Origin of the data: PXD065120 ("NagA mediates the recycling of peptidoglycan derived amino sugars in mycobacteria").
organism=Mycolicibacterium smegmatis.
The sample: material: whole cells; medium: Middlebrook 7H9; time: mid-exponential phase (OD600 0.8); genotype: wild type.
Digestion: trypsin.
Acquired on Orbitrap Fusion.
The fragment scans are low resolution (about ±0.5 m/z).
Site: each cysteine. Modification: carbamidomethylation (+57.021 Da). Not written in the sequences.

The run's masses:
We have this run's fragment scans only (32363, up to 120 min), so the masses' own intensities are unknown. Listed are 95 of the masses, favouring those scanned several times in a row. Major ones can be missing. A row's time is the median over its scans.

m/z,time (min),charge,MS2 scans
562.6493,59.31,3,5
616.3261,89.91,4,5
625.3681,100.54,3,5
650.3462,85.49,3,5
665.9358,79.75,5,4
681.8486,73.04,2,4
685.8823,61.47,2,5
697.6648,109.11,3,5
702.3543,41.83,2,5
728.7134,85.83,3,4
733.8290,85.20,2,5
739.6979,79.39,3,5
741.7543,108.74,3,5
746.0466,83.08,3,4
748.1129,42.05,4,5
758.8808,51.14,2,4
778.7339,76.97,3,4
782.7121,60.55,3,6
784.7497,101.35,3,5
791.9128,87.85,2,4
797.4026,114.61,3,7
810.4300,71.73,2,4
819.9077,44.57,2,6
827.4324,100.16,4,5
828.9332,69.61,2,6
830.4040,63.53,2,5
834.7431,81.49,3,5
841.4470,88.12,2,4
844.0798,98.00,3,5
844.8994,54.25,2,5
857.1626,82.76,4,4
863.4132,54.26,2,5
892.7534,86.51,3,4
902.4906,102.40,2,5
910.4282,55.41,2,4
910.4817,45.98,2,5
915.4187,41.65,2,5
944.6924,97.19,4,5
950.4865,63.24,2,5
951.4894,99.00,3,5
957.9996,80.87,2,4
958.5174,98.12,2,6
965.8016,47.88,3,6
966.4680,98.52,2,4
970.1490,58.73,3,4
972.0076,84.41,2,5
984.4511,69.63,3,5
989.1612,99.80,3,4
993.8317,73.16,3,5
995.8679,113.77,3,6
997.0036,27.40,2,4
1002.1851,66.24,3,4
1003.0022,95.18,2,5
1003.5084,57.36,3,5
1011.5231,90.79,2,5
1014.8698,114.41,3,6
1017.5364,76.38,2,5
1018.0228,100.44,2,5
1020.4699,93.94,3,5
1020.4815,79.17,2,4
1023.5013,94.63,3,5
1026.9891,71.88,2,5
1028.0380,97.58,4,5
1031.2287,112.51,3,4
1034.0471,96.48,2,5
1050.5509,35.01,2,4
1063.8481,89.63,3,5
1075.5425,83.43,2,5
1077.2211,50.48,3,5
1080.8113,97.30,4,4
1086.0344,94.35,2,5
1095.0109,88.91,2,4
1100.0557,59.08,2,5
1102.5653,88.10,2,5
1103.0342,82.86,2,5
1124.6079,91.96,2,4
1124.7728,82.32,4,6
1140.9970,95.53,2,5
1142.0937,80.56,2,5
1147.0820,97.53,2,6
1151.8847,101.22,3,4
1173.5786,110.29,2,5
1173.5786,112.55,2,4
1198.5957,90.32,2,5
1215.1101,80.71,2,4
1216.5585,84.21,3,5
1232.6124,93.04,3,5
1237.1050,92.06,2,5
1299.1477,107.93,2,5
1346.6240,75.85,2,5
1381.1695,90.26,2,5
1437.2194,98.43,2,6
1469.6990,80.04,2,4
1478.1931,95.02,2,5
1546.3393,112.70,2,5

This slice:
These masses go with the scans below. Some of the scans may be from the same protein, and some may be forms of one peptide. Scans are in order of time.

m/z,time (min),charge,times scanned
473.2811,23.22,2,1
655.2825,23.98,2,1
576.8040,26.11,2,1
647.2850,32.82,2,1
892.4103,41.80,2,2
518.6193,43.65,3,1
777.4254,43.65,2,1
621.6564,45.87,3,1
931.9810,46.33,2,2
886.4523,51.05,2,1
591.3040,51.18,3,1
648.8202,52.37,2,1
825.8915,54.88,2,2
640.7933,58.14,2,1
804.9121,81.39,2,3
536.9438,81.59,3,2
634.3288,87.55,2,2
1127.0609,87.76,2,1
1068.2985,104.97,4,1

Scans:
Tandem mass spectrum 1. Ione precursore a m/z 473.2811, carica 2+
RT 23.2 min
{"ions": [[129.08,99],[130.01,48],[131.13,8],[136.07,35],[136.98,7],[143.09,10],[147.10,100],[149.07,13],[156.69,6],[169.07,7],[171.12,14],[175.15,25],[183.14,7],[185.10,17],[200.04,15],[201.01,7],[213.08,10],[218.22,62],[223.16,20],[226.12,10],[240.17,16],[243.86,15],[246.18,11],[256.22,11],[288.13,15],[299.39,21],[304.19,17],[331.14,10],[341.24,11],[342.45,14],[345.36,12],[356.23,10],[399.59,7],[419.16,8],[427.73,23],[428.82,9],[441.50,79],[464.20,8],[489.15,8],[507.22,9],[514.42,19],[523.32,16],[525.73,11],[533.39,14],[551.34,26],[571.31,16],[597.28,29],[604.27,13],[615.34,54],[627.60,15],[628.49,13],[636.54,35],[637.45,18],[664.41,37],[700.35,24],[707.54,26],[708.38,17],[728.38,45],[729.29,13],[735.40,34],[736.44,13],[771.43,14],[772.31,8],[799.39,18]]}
Putative IDs:
1. M(+15.99)RPITLAK, secure
Source protein: Tryptophan-rich sensory protein (MSMEG_1131, A0QRI7)
Assignments: 147.10 y1, 218.22 y2, 331.14 y3, 304.19 b2, 514.42 b4, 615.34 b5, 728.38 b6, 799.39 b7, 129.08 y1-H2O, 597.28 b5-H2O, 464.20 precursor-H2O(2+), 729.29 b6 iso1

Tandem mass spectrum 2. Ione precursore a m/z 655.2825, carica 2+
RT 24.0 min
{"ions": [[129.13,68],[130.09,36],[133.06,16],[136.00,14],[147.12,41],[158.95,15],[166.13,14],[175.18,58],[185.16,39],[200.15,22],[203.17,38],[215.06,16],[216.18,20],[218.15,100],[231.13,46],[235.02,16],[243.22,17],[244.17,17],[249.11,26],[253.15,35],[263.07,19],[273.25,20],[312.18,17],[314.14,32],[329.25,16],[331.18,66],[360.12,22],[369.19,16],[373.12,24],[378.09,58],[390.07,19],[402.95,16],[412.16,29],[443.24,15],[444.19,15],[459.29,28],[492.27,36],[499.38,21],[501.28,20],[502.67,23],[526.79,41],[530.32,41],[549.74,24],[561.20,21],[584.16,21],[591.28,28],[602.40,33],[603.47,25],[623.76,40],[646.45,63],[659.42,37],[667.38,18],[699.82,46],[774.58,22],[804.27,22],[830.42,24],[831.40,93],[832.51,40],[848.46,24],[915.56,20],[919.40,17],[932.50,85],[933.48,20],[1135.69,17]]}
Putative IDs:
1. DDM(+15.99)TGDEAQIAK, secure
Source protein: Cyclopropane-fatty-acyl-phospholipid synthase 1 (MSMEG_1350, A0QS49)
Assignments: 147.12 y1, 218.15 y2, 331.18 y3, 459.29 y4, 530.32 y5, 659.42 y6, 831.40 y8, 932.50 y9, 231.13 b2, 378.09 b3, 129.13 y1-H2O, 200.15 y2-H2O, 360.12 b3-H2O, 203.17 a2, 646.45 precursor-H2O(2+), 832.51 y8 iso1, 933.48 y9 iso1

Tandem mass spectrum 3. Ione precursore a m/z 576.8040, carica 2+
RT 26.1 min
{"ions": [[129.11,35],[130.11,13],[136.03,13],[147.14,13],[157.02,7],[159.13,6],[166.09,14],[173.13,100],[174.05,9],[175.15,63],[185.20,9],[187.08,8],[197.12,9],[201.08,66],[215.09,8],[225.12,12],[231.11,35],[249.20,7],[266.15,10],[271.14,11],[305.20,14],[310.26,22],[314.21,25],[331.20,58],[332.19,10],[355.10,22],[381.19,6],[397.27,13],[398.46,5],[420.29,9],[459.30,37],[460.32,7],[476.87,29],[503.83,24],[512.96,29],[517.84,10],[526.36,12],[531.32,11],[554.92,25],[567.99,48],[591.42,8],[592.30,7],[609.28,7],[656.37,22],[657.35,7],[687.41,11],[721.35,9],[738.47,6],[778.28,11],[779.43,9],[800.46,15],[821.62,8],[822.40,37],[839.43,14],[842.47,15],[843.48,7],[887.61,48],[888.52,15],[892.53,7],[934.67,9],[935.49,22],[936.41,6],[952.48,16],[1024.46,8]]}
Putative IDs:
1. TVITEYDRR, secure
Source protein: DUF3109 family protein (MSMEG_0938, A0QR03)
Assignments: 175.15 y1, 331.20 y2, 609.28 y4, 305.20 y4(2+), 738.47 y5, 839.43 y6, 420.29 y6(2+), 952.48 y7, 476.87 y7(2+), 201.08 b2, 314.21 b3, 822.40 b7, 157.02 y1-H2O, 721.35 y5-NH3, 935.49 y7-NH3, 397.27 b4-H2O, 173.13 a2, 526.36 y8(2+) or b5-H2O, 567.99 precursor-H2O(2+), 136.03 immonium Y, 936.41 y7-NH3 iso1

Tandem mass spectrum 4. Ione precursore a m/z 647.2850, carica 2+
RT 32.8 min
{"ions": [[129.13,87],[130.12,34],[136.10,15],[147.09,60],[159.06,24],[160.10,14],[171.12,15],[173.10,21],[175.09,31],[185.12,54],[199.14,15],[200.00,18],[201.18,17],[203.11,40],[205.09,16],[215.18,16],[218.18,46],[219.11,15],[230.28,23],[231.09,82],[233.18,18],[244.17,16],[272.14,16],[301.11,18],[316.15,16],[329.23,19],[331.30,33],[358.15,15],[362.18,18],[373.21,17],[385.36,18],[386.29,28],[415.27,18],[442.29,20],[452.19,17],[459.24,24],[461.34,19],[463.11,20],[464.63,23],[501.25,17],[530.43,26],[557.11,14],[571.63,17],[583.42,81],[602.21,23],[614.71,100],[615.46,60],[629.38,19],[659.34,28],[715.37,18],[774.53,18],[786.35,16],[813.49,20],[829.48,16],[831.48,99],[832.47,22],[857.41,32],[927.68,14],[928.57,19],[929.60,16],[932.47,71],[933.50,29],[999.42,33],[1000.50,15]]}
Compared with scan 2, this peptide measures about 16.00 Da lighter. Recurring here: that scan's y1, y2, y3, y4, y5, y6, y8 and y9. Shifted by that mass: scan 2's b3 to 362.18.
Putative IDs:
1. DDMTGDEAQIAK, secure
Source protein: Cyclopropane-fatty-acyl-phospholipid synthase 1 (MSMEG_1350, A0QS49)
Assignments: 147.09 y1, 218.18 y2, 331.30 y3, 459.24 y4, 530.43 y5, 659.34 y6, 774.53 y7, 831.48 y8, 932.47 y9, 231.09 b2, 362.18 b3, 463.11 b4, 129.13 y1-H2O, 442.29 y4-NH3, 203.11 a2, 832.47 y8 iso1, 933.50 y9 iso1

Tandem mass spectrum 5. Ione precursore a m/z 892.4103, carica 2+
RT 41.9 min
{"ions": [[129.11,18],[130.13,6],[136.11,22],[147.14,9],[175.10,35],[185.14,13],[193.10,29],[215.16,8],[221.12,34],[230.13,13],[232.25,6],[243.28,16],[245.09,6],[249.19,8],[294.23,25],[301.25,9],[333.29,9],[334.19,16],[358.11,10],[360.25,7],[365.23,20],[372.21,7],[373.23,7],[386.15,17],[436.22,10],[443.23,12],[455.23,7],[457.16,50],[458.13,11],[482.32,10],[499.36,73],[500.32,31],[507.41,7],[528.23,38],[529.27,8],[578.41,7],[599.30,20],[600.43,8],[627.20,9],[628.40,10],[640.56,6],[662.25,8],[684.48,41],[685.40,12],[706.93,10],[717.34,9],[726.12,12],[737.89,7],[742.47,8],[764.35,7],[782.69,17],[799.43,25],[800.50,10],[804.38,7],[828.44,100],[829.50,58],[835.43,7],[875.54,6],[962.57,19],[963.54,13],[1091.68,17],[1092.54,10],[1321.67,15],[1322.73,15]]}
Putative IDs:
1. GYLEDDEYDGKPNLR, secure
Source protein: DUF3109 family protein (MSMEG_0938, A0QR03)
Assignments: 175.10 y1, 499.36 y4, 684.48 y6, 799.43 y7, 962.57 y8, 1091.68 y9, 1321.67 y11, 726.12 y12(2+), 782.69 y13(2+), 221.12 b2, 334.19 b3, 578.41 b5, 804.38 b7-H2O, 193.10 a2, 136.11 immonium Y, 500.32 y4 iso1, 685.40 y6 iso1, 800.50 y7 iso1, 963.54 y8 iso1, 1092.54 y9 iso1, 1322.73 y11 iso1

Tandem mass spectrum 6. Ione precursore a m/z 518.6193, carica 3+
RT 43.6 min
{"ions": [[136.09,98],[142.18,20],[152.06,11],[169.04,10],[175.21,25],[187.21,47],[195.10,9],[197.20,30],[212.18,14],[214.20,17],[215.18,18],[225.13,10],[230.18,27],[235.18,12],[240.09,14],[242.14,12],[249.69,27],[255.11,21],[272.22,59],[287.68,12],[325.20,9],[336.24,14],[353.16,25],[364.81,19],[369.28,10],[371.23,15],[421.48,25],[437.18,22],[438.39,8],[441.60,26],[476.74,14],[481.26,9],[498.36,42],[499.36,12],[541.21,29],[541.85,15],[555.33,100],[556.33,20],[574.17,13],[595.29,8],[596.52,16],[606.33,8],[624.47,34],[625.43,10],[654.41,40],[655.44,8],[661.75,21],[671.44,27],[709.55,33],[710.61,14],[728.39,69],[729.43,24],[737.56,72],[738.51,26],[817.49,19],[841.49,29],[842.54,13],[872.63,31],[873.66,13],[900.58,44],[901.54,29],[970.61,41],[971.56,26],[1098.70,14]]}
Putative IDs:
1. LTQLQEIGPHYVR, secure
Source protein: Cyclopropane-fatty-acyl-phospholipid synthase 1 (MSMEG_1350, A0QS49)
Assignments: 175.21 y1, 437.18 y3, 287.68 y4(2+), 671.44 y5, 336.24 y5(2+), 728.39 y6, 364.81 y6(2+), 841.49 y7, 421.48 y7(2+), 970.61 y8, 1098.70 y9, 606.33 y10(2+), 215.18 b2, 654.41 y5-NH3, 197.20 b2-H2O, 187.21 a2, 136.09 immonium Y, 655.44 y5-NH3 iso1, 729.43 y6 iso1, 842.54 y7 iso1, 971.56 y8 iso1

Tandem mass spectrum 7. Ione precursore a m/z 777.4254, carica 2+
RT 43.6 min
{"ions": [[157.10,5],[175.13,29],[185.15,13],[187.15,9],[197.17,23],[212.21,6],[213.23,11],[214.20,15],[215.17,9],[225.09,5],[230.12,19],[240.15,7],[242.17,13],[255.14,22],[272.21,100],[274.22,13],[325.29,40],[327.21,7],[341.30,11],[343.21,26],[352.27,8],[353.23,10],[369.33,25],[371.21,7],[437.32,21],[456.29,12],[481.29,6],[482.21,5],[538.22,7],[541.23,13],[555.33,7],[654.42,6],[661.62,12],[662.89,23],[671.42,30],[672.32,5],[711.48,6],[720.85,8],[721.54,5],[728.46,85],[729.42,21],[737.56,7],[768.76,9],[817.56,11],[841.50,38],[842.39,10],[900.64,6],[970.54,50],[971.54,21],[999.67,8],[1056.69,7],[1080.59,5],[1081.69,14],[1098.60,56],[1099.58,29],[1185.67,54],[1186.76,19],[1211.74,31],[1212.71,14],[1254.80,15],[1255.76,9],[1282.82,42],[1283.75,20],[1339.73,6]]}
Same neutral mass as scan 6, in a different charge state and at about the same time. Recurring here: scan 6's b2, y1, y3, y5, y6, y7, y8 and y9.
Putative IDs:
1. LTQLQEIGPHYVR, secure
Source protein: Cyclopropane-fatty-acyl-phospholipid synthase 1 (MSMEG_1350, A0QS49)
Assignments: 175.13 y1, 274.22 y2, 437.32 y3, 671.42 y5, 728.46 y6, 841.50 y7, 970.54 y8, 1098.60 y9, 1211.74 y10, 1339.73 y11, 720.85 y12(2+), 215.17 b2, 343.21 b3, 456.29 b4, 157.10 y1-H2O, 654.42 y5-NH3, 711.48 y6-NH3, 1080.59 y9-H2O, 661.62 y11-H2O(2+), 197.17 b2-H2O, 325.29 b3-H2O, 187.15 a2, 768.76 precursor-H2O(2+), 672.32 y5 iso1, 729.42 y6 iso1, 842.39 y7 iso1, 971.54 y8 iso1, 1212.71 y10 iso1

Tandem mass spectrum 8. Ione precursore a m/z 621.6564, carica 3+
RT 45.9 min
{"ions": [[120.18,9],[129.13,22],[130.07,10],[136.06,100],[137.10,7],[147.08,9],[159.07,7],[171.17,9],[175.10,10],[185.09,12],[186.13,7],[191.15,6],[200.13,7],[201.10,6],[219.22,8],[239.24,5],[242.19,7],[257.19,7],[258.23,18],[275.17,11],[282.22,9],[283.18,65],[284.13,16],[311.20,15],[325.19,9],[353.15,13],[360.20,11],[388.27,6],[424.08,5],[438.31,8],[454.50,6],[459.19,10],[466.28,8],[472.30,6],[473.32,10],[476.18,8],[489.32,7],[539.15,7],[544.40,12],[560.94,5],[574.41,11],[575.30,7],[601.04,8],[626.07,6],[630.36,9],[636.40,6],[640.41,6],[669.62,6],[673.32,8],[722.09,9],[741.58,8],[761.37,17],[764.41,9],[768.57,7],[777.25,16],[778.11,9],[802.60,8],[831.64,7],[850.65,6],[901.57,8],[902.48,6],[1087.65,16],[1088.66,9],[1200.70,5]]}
Putative IDs:
1. YFASGHISVHQFTLQK, secure
Source protein: Cyclopropane-fatty-acyl-phospholipid synthase 1 (MSMEG_1350, A0QS49)
Assignments: 147.08 y1, 275.17 y2, 388.27 y3, 489.32 y4, 636.40 y5, 764.41 y6, 901.57 y7, 1087.65 y9, 544.40 y9(2+), 1200.70 y10, 601.04 y10(2+), 669.62 y11(2+), 741.58 y13(2+), 777.25 y14(2+), 311.20 b2, 459.19 b12(3+), 129.13 y1-H2O, 257.19 y2-H2O, 258.23 y2-NH3, 472.30 y4-NH3, 283.18 a2, 120.18 immonium F, 136.06 immonium Y, 1088.66 y9 iso1

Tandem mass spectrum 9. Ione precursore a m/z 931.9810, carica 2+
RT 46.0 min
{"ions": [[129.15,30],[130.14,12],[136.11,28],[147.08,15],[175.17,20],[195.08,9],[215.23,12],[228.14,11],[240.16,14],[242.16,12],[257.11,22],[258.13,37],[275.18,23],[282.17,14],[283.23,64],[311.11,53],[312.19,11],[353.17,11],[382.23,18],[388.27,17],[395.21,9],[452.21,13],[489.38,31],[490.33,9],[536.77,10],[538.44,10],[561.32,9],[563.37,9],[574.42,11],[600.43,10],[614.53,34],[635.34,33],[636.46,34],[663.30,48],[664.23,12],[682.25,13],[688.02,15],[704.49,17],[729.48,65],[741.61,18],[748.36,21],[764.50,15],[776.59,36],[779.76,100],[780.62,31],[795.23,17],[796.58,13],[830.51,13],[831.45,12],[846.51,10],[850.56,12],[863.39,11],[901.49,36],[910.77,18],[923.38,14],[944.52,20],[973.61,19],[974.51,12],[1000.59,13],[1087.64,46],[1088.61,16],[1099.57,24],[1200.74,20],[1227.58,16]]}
The same neutral mass as scan 8, in a different charge state and at about the same time. The peaks in common include scan 8's y3, y4, y5, y6, y7, y9, y10 and y13(2+).
Putative IDs:
1. YFASGHISVHQFTLQK, secure
Source protein: Cyclopropane-fatty-acyl-phospholipid synthase 1 (MSMEG_1350, A0QS49)
Assignments: 147.08 y1, 275.18 y2, 388.27 y3, 489.38 y4, 636.46 y5, 764.50 y6, 901.49 y7, 1000.59 y8, 1087.64 y9, 1200.74 y10, 741.61 y13(2+), 311.11 b2, 382.23 b3, 663.30 b6, 863.39 b8, 1099.57 b10, 1227.58 b11, 614.53 b11(2+), 688.02 b12(2+), 129.15 y1-H2O, 257.11 y2-H2O, 258.13 y2-NH3, 944.52 b9-H2O, 283.23 a2, 635.34 a6, 748.36 a7, 490.33 y4 iso1, 664.23 b6 iso1, 1088.61 y9 iso1

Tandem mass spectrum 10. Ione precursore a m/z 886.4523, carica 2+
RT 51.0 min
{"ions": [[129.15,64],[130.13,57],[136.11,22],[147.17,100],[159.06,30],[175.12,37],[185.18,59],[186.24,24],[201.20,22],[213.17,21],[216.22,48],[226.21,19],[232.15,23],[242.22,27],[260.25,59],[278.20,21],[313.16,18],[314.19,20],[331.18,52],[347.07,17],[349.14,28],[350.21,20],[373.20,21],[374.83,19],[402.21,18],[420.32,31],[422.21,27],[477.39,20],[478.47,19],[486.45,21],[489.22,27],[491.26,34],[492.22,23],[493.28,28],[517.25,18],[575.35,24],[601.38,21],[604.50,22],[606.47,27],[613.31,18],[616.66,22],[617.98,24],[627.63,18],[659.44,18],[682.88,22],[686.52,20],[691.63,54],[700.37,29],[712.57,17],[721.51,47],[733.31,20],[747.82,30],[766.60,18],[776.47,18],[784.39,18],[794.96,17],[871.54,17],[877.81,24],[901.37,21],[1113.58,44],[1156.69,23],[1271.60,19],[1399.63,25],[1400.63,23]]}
Putative IDs:
1. SQDWVERPDGTQILK, secure
Source protein: DUF3109 family protein (MSMEG_0938, A0QR03)
Assignments: 147.17 y1, 260.25 y2, 373.20 y3, 659.44 y6, 871.54 y8, 1156.69 y10, 721.51 y12(2+), 216.22 b2, 331.18 b3, 517.25 b4, 901.37 b7, 1113.58 b9, 1271.60 b11, 1399.63 b12, 700.37 b12(2+), 129.15 y1-H2O, 242.22 y2-H2O, 313.16 b3-H2O, 314.19 b3-NH3, 489.22 a4, 159.06 immonium W, 1400.63 b12 iso1

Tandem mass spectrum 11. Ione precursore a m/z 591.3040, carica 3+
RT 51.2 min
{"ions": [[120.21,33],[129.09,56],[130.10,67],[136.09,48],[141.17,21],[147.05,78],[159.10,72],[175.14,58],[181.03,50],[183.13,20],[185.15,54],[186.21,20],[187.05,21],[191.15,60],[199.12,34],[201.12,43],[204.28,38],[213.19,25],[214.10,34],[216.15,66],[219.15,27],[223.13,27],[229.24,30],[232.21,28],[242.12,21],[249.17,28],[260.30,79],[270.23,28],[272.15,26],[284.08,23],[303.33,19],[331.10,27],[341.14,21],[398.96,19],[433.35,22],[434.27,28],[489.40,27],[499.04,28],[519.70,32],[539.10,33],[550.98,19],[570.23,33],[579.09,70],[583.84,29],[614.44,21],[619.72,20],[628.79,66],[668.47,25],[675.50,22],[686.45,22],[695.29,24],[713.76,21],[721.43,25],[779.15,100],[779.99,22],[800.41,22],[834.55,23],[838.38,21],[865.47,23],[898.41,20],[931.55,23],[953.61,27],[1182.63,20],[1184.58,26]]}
The same neutral mass as scan 10, in a different charge state and at about the same time. Shared peaks include scan 10's b2, b3, y1, y2 and y12(2+).
Putative IDs:
1. SQDWVERPDGTQILK, secure
Source protein: DUF3109 family protein (MSMEG_0938, A0QR03)
Assignments: 147.05 y1, 260.30 y2, 579.09 y10(2+), 628.79 y11(2+), 721.43 y12(2+), 779.15 y13(2+), 519.70 y13(3+), 216.15 b2, 331.10 b3, 129.09 y1-H2O, 199.12 b2-NH3, 159.10 immonium W

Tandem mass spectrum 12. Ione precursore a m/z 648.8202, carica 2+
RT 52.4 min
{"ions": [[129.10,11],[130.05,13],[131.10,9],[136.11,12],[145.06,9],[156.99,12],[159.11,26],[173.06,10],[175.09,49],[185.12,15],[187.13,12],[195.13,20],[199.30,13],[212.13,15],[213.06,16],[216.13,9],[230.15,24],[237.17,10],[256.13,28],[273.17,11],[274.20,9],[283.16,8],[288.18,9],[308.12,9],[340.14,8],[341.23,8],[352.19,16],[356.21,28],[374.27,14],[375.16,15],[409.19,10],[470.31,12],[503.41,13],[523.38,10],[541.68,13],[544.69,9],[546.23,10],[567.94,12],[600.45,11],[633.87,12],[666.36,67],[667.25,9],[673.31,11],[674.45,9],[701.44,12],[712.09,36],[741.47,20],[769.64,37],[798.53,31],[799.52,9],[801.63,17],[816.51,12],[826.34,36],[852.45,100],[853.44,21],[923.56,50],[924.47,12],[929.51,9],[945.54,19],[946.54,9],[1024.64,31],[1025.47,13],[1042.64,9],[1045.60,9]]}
Putative IDs:
1. GSQTAWYQSLR, secure
Source protein: Tryptophan-rich sensory protein (MSMEG_1131, A0QRI7)
Assignments: 175.09 y1, 288.18 y2, 375.16 y3, 503.41 y4, 666.36 y5, 852.45 y6, 923.56 y7, 1024.64 y8, 145.06 b2, 273.17 b3, 374.27 b4, 256.13 b3-NH3, 356.21 b4-H2O, 136.11 immonium Y, 159.11 immonium W, 667.25 y5 iso1, 853.44 y6 iso1, 924.47 y7 iso1, 1025.47 y8 iso1

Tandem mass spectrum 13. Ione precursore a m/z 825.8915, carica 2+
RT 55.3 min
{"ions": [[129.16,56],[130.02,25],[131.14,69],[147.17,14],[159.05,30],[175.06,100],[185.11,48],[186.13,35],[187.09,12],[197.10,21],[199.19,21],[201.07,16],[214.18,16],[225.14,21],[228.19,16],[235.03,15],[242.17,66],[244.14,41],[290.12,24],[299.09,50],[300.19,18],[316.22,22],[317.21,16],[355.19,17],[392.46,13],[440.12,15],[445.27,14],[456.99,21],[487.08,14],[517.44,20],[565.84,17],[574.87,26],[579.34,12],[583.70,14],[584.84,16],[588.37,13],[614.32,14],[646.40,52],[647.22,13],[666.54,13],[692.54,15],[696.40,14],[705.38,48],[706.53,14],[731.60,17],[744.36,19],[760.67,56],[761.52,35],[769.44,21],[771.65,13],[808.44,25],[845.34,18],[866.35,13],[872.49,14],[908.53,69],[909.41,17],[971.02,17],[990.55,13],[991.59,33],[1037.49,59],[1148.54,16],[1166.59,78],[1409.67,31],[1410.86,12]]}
Putative IDs:
1. LQGWEEFDEKVDR, secure
Source protein: Cyclopropane-fatty-acyl-phospholipid synthase 1 (MSMEG_1350, A0QS49)
Assignments: 175.06 y1, 290.12 y2, 517.44 y4, 646.40 y5, 908.53 y7, 1037.49 y8, 1166.59 y9, 583.70 y9(2+), 1409.67 y11, 705.38 y11(2+), 769.44 y12(2+), 242.17 b2, 299.09 b3, 614.32 b5, 744.36 y6-NH3, 1148.54 y9-H2O, 225.14 b2-NH3, 872.49 b7-H2O, 214.18 a2, 159.05 immonium W, 647.22 y5 iso1, 909.41 y7 iso1, 1410.86 y11 iso1

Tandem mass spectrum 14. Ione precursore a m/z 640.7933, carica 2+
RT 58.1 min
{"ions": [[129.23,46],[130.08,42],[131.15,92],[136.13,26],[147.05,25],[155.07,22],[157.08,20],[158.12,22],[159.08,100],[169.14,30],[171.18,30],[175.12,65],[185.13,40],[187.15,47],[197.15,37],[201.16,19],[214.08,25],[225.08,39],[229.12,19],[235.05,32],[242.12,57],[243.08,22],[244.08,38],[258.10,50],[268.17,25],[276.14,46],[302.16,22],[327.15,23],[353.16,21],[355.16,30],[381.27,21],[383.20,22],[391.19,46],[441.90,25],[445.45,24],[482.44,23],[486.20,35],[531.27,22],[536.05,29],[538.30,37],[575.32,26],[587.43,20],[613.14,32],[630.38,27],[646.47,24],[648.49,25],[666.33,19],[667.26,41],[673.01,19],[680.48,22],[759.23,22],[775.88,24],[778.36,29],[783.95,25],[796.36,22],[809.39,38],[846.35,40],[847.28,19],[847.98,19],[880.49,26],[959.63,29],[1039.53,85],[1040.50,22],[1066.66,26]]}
Against scan 13, the neutral mass is about 370.20 Da lighter. The peaks in common include that scan's b2. Shifted by that mass: scan 13's y4 to 147.05 (y1 here), y5 to 276.14 (y2 here), y7 to 538.30 (y4 here), y8 to 667.26 (y5 here), y9 to 796.36 (y6 here).
Putative IDs:
1. LQGWEEFDEK, secure
Source protein: Cyclopropane-fatty-acyl-phospholipid synthase 1 (MSMEG_1350, A0QS49)
Assignments: 147.05 y1, 276.14 y2, 391.19 y3, 538.30 y4, 667.26 y5, 796.36 y6, 1039.53 y8, 242.12 b2, 778.36 y6-H2O, 225.08 b2-NH3, 214.08 a2, 159.08 immonium W, 1040.50 y8 iso1

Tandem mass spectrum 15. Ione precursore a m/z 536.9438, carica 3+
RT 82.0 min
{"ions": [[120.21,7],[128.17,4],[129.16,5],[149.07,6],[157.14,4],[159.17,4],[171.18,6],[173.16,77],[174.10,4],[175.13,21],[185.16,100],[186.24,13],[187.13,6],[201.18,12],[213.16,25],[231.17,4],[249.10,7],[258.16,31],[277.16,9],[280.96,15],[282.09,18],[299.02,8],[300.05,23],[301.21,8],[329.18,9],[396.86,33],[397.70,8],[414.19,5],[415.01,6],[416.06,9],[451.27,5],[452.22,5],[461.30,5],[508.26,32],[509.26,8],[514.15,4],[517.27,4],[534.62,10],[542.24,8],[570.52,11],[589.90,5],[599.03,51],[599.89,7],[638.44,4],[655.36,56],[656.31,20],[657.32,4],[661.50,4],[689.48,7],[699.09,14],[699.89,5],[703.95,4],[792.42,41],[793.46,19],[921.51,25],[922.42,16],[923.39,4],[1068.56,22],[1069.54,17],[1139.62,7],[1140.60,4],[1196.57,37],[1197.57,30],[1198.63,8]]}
Putative IDs:
1. IVSIGAFEHFGFER, secure
Source protein: Cyclopropane-fatty-acyl-phospholipid synthase 1 (MSMEG_1350, A0QS49)
Assignments: 175.13 y1, 451.27 y3, 508.26 y4, 655.36 y5, 792.42 y6, 396.86 y6(2+), 921.51 y7, 461.30 y7(2+), 1068.56 y8, 534.62 y8(2+), 1139.62 y9, 570.52 y9(2+), 1196.57 y10, 599.03 y10(2+), 699.09 y12(2+), 213.16 b2, 157.14 y1-H2O, 589.90 y10-H2O(2+), 185.16 a2, 120.21 immonium F, 509.26 y4 iso1, 656.31 y5 iso1, 793.46 y6 iso1, 922.42 y7 iso1, 1069.54 y8 iso1, 1197.57 y10 iso1

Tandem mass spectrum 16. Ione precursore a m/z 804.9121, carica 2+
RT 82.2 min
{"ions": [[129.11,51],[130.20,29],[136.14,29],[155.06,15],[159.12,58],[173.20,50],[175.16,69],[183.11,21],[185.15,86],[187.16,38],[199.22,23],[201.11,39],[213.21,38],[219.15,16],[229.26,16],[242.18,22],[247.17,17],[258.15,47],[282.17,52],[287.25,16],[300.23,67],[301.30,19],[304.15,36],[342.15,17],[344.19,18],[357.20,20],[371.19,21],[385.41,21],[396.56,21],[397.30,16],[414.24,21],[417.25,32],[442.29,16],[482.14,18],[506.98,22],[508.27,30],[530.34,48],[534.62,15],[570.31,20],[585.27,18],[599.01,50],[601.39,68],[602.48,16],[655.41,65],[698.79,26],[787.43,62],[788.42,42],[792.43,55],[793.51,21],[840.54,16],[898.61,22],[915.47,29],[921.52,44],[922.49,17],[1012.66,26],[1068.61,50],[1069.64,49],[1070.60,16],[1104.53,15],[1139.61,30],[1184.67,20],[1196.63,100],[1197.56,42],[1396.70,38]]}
Same neutral mass as scan 15, in a different charge state and at about the same time. Recurring here: scan 15's y6, y7, y8, y9, y9(2+), y10, y10(2+) and y12(2+).
Putative IDs:
1. IVSIGAFEHFGFER, secure
Source protein: Cyclopropane-fatty-acyl-phospholipid synthase 1 (MSMEG_1350, A0QS49)
Assignments: 175.16 y1, 304.15 y2, 508.27 y4, 655.41 y5, 792.43 y6, 921.52 y7, 1068.61 y8, 1139.61 y9, 570.31 y9(2+), 1196.63 y10, 599.01 y10(2+), 1396.70 y12, 698.79 y12(2+), 213.21 b2, 300.23 b3, 287.25 y2-NH3, 282.17 b3-H2O, 185.15 a2, 385.41 a4, 442.29 a5, 793.51 y6 iso1, 922.49 y7 iso1, 1197.56 y10 iso1

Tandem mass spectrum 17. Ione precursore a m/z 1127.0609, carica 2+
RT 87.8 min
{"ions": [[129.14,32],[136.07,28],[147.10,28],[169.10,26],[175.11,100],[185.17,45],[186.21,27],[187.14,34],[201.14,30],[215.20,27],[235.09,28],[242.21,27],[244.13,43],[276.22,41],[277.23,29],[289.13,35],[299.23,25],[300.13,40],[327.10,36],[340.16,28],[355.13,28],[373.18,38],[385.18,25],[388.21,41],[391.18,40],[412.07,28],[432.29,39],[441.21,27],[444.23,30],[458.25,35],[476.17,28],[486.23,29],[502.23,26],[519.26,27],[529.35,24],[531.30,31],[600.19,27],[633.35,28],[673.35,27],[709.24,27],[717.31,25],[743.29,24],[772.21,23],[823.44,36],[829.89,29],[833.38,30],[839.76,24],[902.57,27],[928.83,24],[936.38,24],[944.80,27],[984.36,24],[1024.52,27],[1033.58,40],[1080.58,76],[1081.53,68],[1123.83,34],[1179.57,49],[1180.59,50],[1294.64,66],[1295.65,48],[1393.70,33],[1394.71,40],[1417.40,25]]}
Putative IDs:
1. LEGGEFQVVDVGSLNGTYVNR, secure
Source protein: Glycogen accumulation regulator GarA (garA, A0QYG2)
Assignments: 175.11 y1, 289.13 y2, 388.21 y3, 709.24 y6, 823.44 y7, 936.38 y8, 1080.58 y10, 1179.57 y11, 1294.64 y12, 1393.70 y13, 300.13 b3, 486.23 b5, 633.35 b6, 340.16 b4-NH3, 743.29 b7-H2O, 215.20 a2, 458.25 a5, 136.07 immonium Y, 1295.65 y12 iso1

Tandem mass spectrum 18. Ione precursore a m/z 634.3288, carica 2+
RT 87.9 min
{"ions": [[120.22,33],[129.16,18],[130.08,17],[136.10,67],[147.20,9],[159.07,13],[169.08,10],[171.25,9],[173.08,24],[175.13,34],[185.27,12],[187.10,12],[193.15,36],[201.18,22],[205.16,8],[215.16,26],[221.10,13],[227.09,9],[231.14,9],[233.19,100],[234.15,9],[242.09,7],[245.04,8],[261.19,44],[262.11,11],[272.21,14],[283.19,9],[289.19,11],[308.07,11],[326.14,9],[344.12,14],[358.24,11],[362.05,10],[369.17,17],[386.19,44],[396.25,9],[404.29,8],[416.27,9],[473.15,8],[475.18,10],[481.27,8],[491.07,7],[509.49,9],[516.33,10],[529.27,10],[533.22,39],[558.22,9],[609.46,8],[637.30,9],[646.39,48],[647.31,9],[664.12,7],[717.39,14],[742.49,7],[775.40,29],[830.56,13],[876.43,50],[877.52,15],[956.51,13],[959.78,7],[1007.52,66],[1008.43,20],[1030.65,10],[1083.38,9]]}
Putative IDs:
1. FIMTEIFPGGR, secure
Source protein: Cyclopropane-fatty-acyl-phospholipid synthase 1 (MSMEG_1350, A0QS49)
Assignments: 175.13 y1, 289.19 y3, 386.19 y4, 533.22 y5, 646.39 y6, 775.40 y7, 876.43 y8, 1007.52 y9, 261.19 b2, 369.17 y4-NH3, 475.18 b4-H2O, 717.39 b6-H2O, 233.19 a2, 647.31 y6 iso1, 877.52 y8 iso1, 1008.43 y9 iso1

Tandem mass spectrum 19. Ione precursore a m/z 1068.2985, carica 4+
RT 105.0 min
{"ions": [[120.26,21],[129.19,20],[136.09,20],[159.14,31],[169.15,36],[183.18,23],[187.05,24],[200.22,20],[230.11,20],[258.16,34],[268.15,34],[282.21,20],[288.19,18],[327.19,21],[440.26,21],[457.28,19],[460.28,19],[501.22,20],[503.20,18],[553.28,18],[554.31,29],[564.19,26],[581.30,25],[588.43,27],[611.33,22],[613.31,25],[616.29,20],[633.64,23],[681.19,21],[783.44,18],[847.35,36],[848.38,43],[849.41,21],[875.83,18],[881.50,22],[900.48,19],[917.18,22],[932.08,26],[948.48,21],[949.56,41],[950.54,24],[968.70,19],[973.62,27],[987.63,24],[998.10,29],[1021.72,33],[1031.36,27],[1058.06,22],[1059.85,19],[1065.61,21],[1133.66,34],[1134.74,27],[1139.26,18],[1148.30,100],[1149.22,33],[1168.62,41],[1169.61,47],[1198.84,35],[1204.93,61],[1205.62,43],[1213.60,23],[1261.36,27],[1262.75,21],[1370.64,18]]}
Putative IDs:
1. KPSFQPPPAAFPIAWNLLYADIASTSAHTIDKFQEQNR, probable
Source protein: Tryptophan-rich sensory protein (MSMEG_1131, A0QRI7)
Assignments: 949.56 y7, 881.50 y15(2+), 917.18 y16(2+), 973.62 y17(2+), 1031.36 y18(2+), 1148.30 y20(2+), 1204.93 y21(2+), 1261.36 y22(2+), 460.28 b4, 588.43 b5, 440.26 b8(2+), 1021.72 b10, 1168.62 b11, 633.64 b12(2+), 875.83 b16(2+), 932.08 b17(2+), 1139.26 y20-H2O(2+), 120.26 immonium F, 136.09 immonium Y, 159.14 immonium W

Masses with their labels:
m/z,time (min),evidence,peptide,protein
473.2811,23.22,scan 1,M(+15.99)RPITLAK,Tryptophan-rich sensory protein (A0QRI7)
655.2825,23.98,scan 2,DDM(+15.99)TGDEAQIAK,Cyclopropane-fatty-acyl-phospholipid synthase 1 (A0QS49)
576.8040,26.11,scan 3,TVITEYDRR,DUF3109 family protein (A0QR03)
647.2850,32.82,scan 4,DDMTGDEAQIAK,Cyclopropane-fatty-acyl-phospholipid synthase 1 (A0QS49)
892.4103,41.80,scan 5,GYLEDDEYDGKPNLR,DUF3109 family protein (A0QR03)
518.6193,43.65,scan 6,LTQLQEIGPHYVR,Cyclopropane-fatty-acyl-phospholipid synthase 1 (A0QS49)
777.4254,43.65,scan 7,LTQLQEIGPHYVR,Cyclopropane-fatty-acyl-phospholipid synthase 1 (A0QS49)
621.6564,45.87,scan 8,YFASGHISVHQFTLQK,Cyclopropane-fatty-acyl-phospholipid synthase 1 (A0QS49)
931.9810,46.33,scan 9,YFASGHISVHQFTLQK,Cyclopropane-fatty-acyl-phospholipid synthase 1 (A0QS49)
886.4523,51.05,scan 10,SQDWVERPDGTQILK,DUF3109 family protein (A0QR03)
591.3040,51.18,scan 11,SQDWVERPDGTQILK,DUF3109 family protein (A0QR03)
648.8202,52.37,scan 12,GSQTAWYQSLR,Tryptophan-rich sensory protein (A0QRI7)
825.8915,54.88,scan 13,LQGWEEFDEKVDR,Cyclopropane-fatty-acyl-phospholipid synthase 1 (A0QS49)
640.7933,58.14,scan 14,LQGWEEFDEK,Cyclopropane-fatty-acyl-phospholipid synthase 1 (A0QS49)
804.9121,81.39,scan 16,IVSIGAFEHFGFER,Cyclopropane-fatty-acyl-phospholipid synthase 1 (A0QS49)
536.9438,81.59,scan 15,IVSIGAFEHFGFER,Cyclopropane-fatty-acyl-phospholipid synthase 1 (A0QS49)
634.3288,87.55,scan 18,FIMTEIFPGGR,Cyclopropane-fatty-acyl-phospholipid synthase 1 (A0QS49)
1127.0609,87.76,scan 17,LEGGEFQVVDVGSLNGTYVNR,garA
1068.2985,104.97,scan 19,KPSFQPPPAAFPIAWNLLYADIASTSAHTIDKFQEQNR,Tryptophan-rich sensory protein (A0QRI7)

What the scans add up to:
- Scans 1, 12 and 19: 3 peptides of Tryptophan-rich sensory protein (MSMEG_1131, A0QRI7). These scans cover residues 1-8 and 26-74 of its 161 residues.
- Scans 2, 4, 6, 7, 8, 9, 13, 14, 15, 16 and 18: 7 peptides of Cyclopropane-fatty-acyl-phospholipid synthase 1 (MSMEG_1350, A0QS49). These scans cover residues 40-51, 119-145, 193-203, 221-233 and 271-286 of its 286 residues.
- Scans 3, 5, 10 and 11: 3 peptides of DUF3109 family protein (MSMEG_0938, A0QR03). These scans cover residues 101-115 and 166-189 of its 266 residues.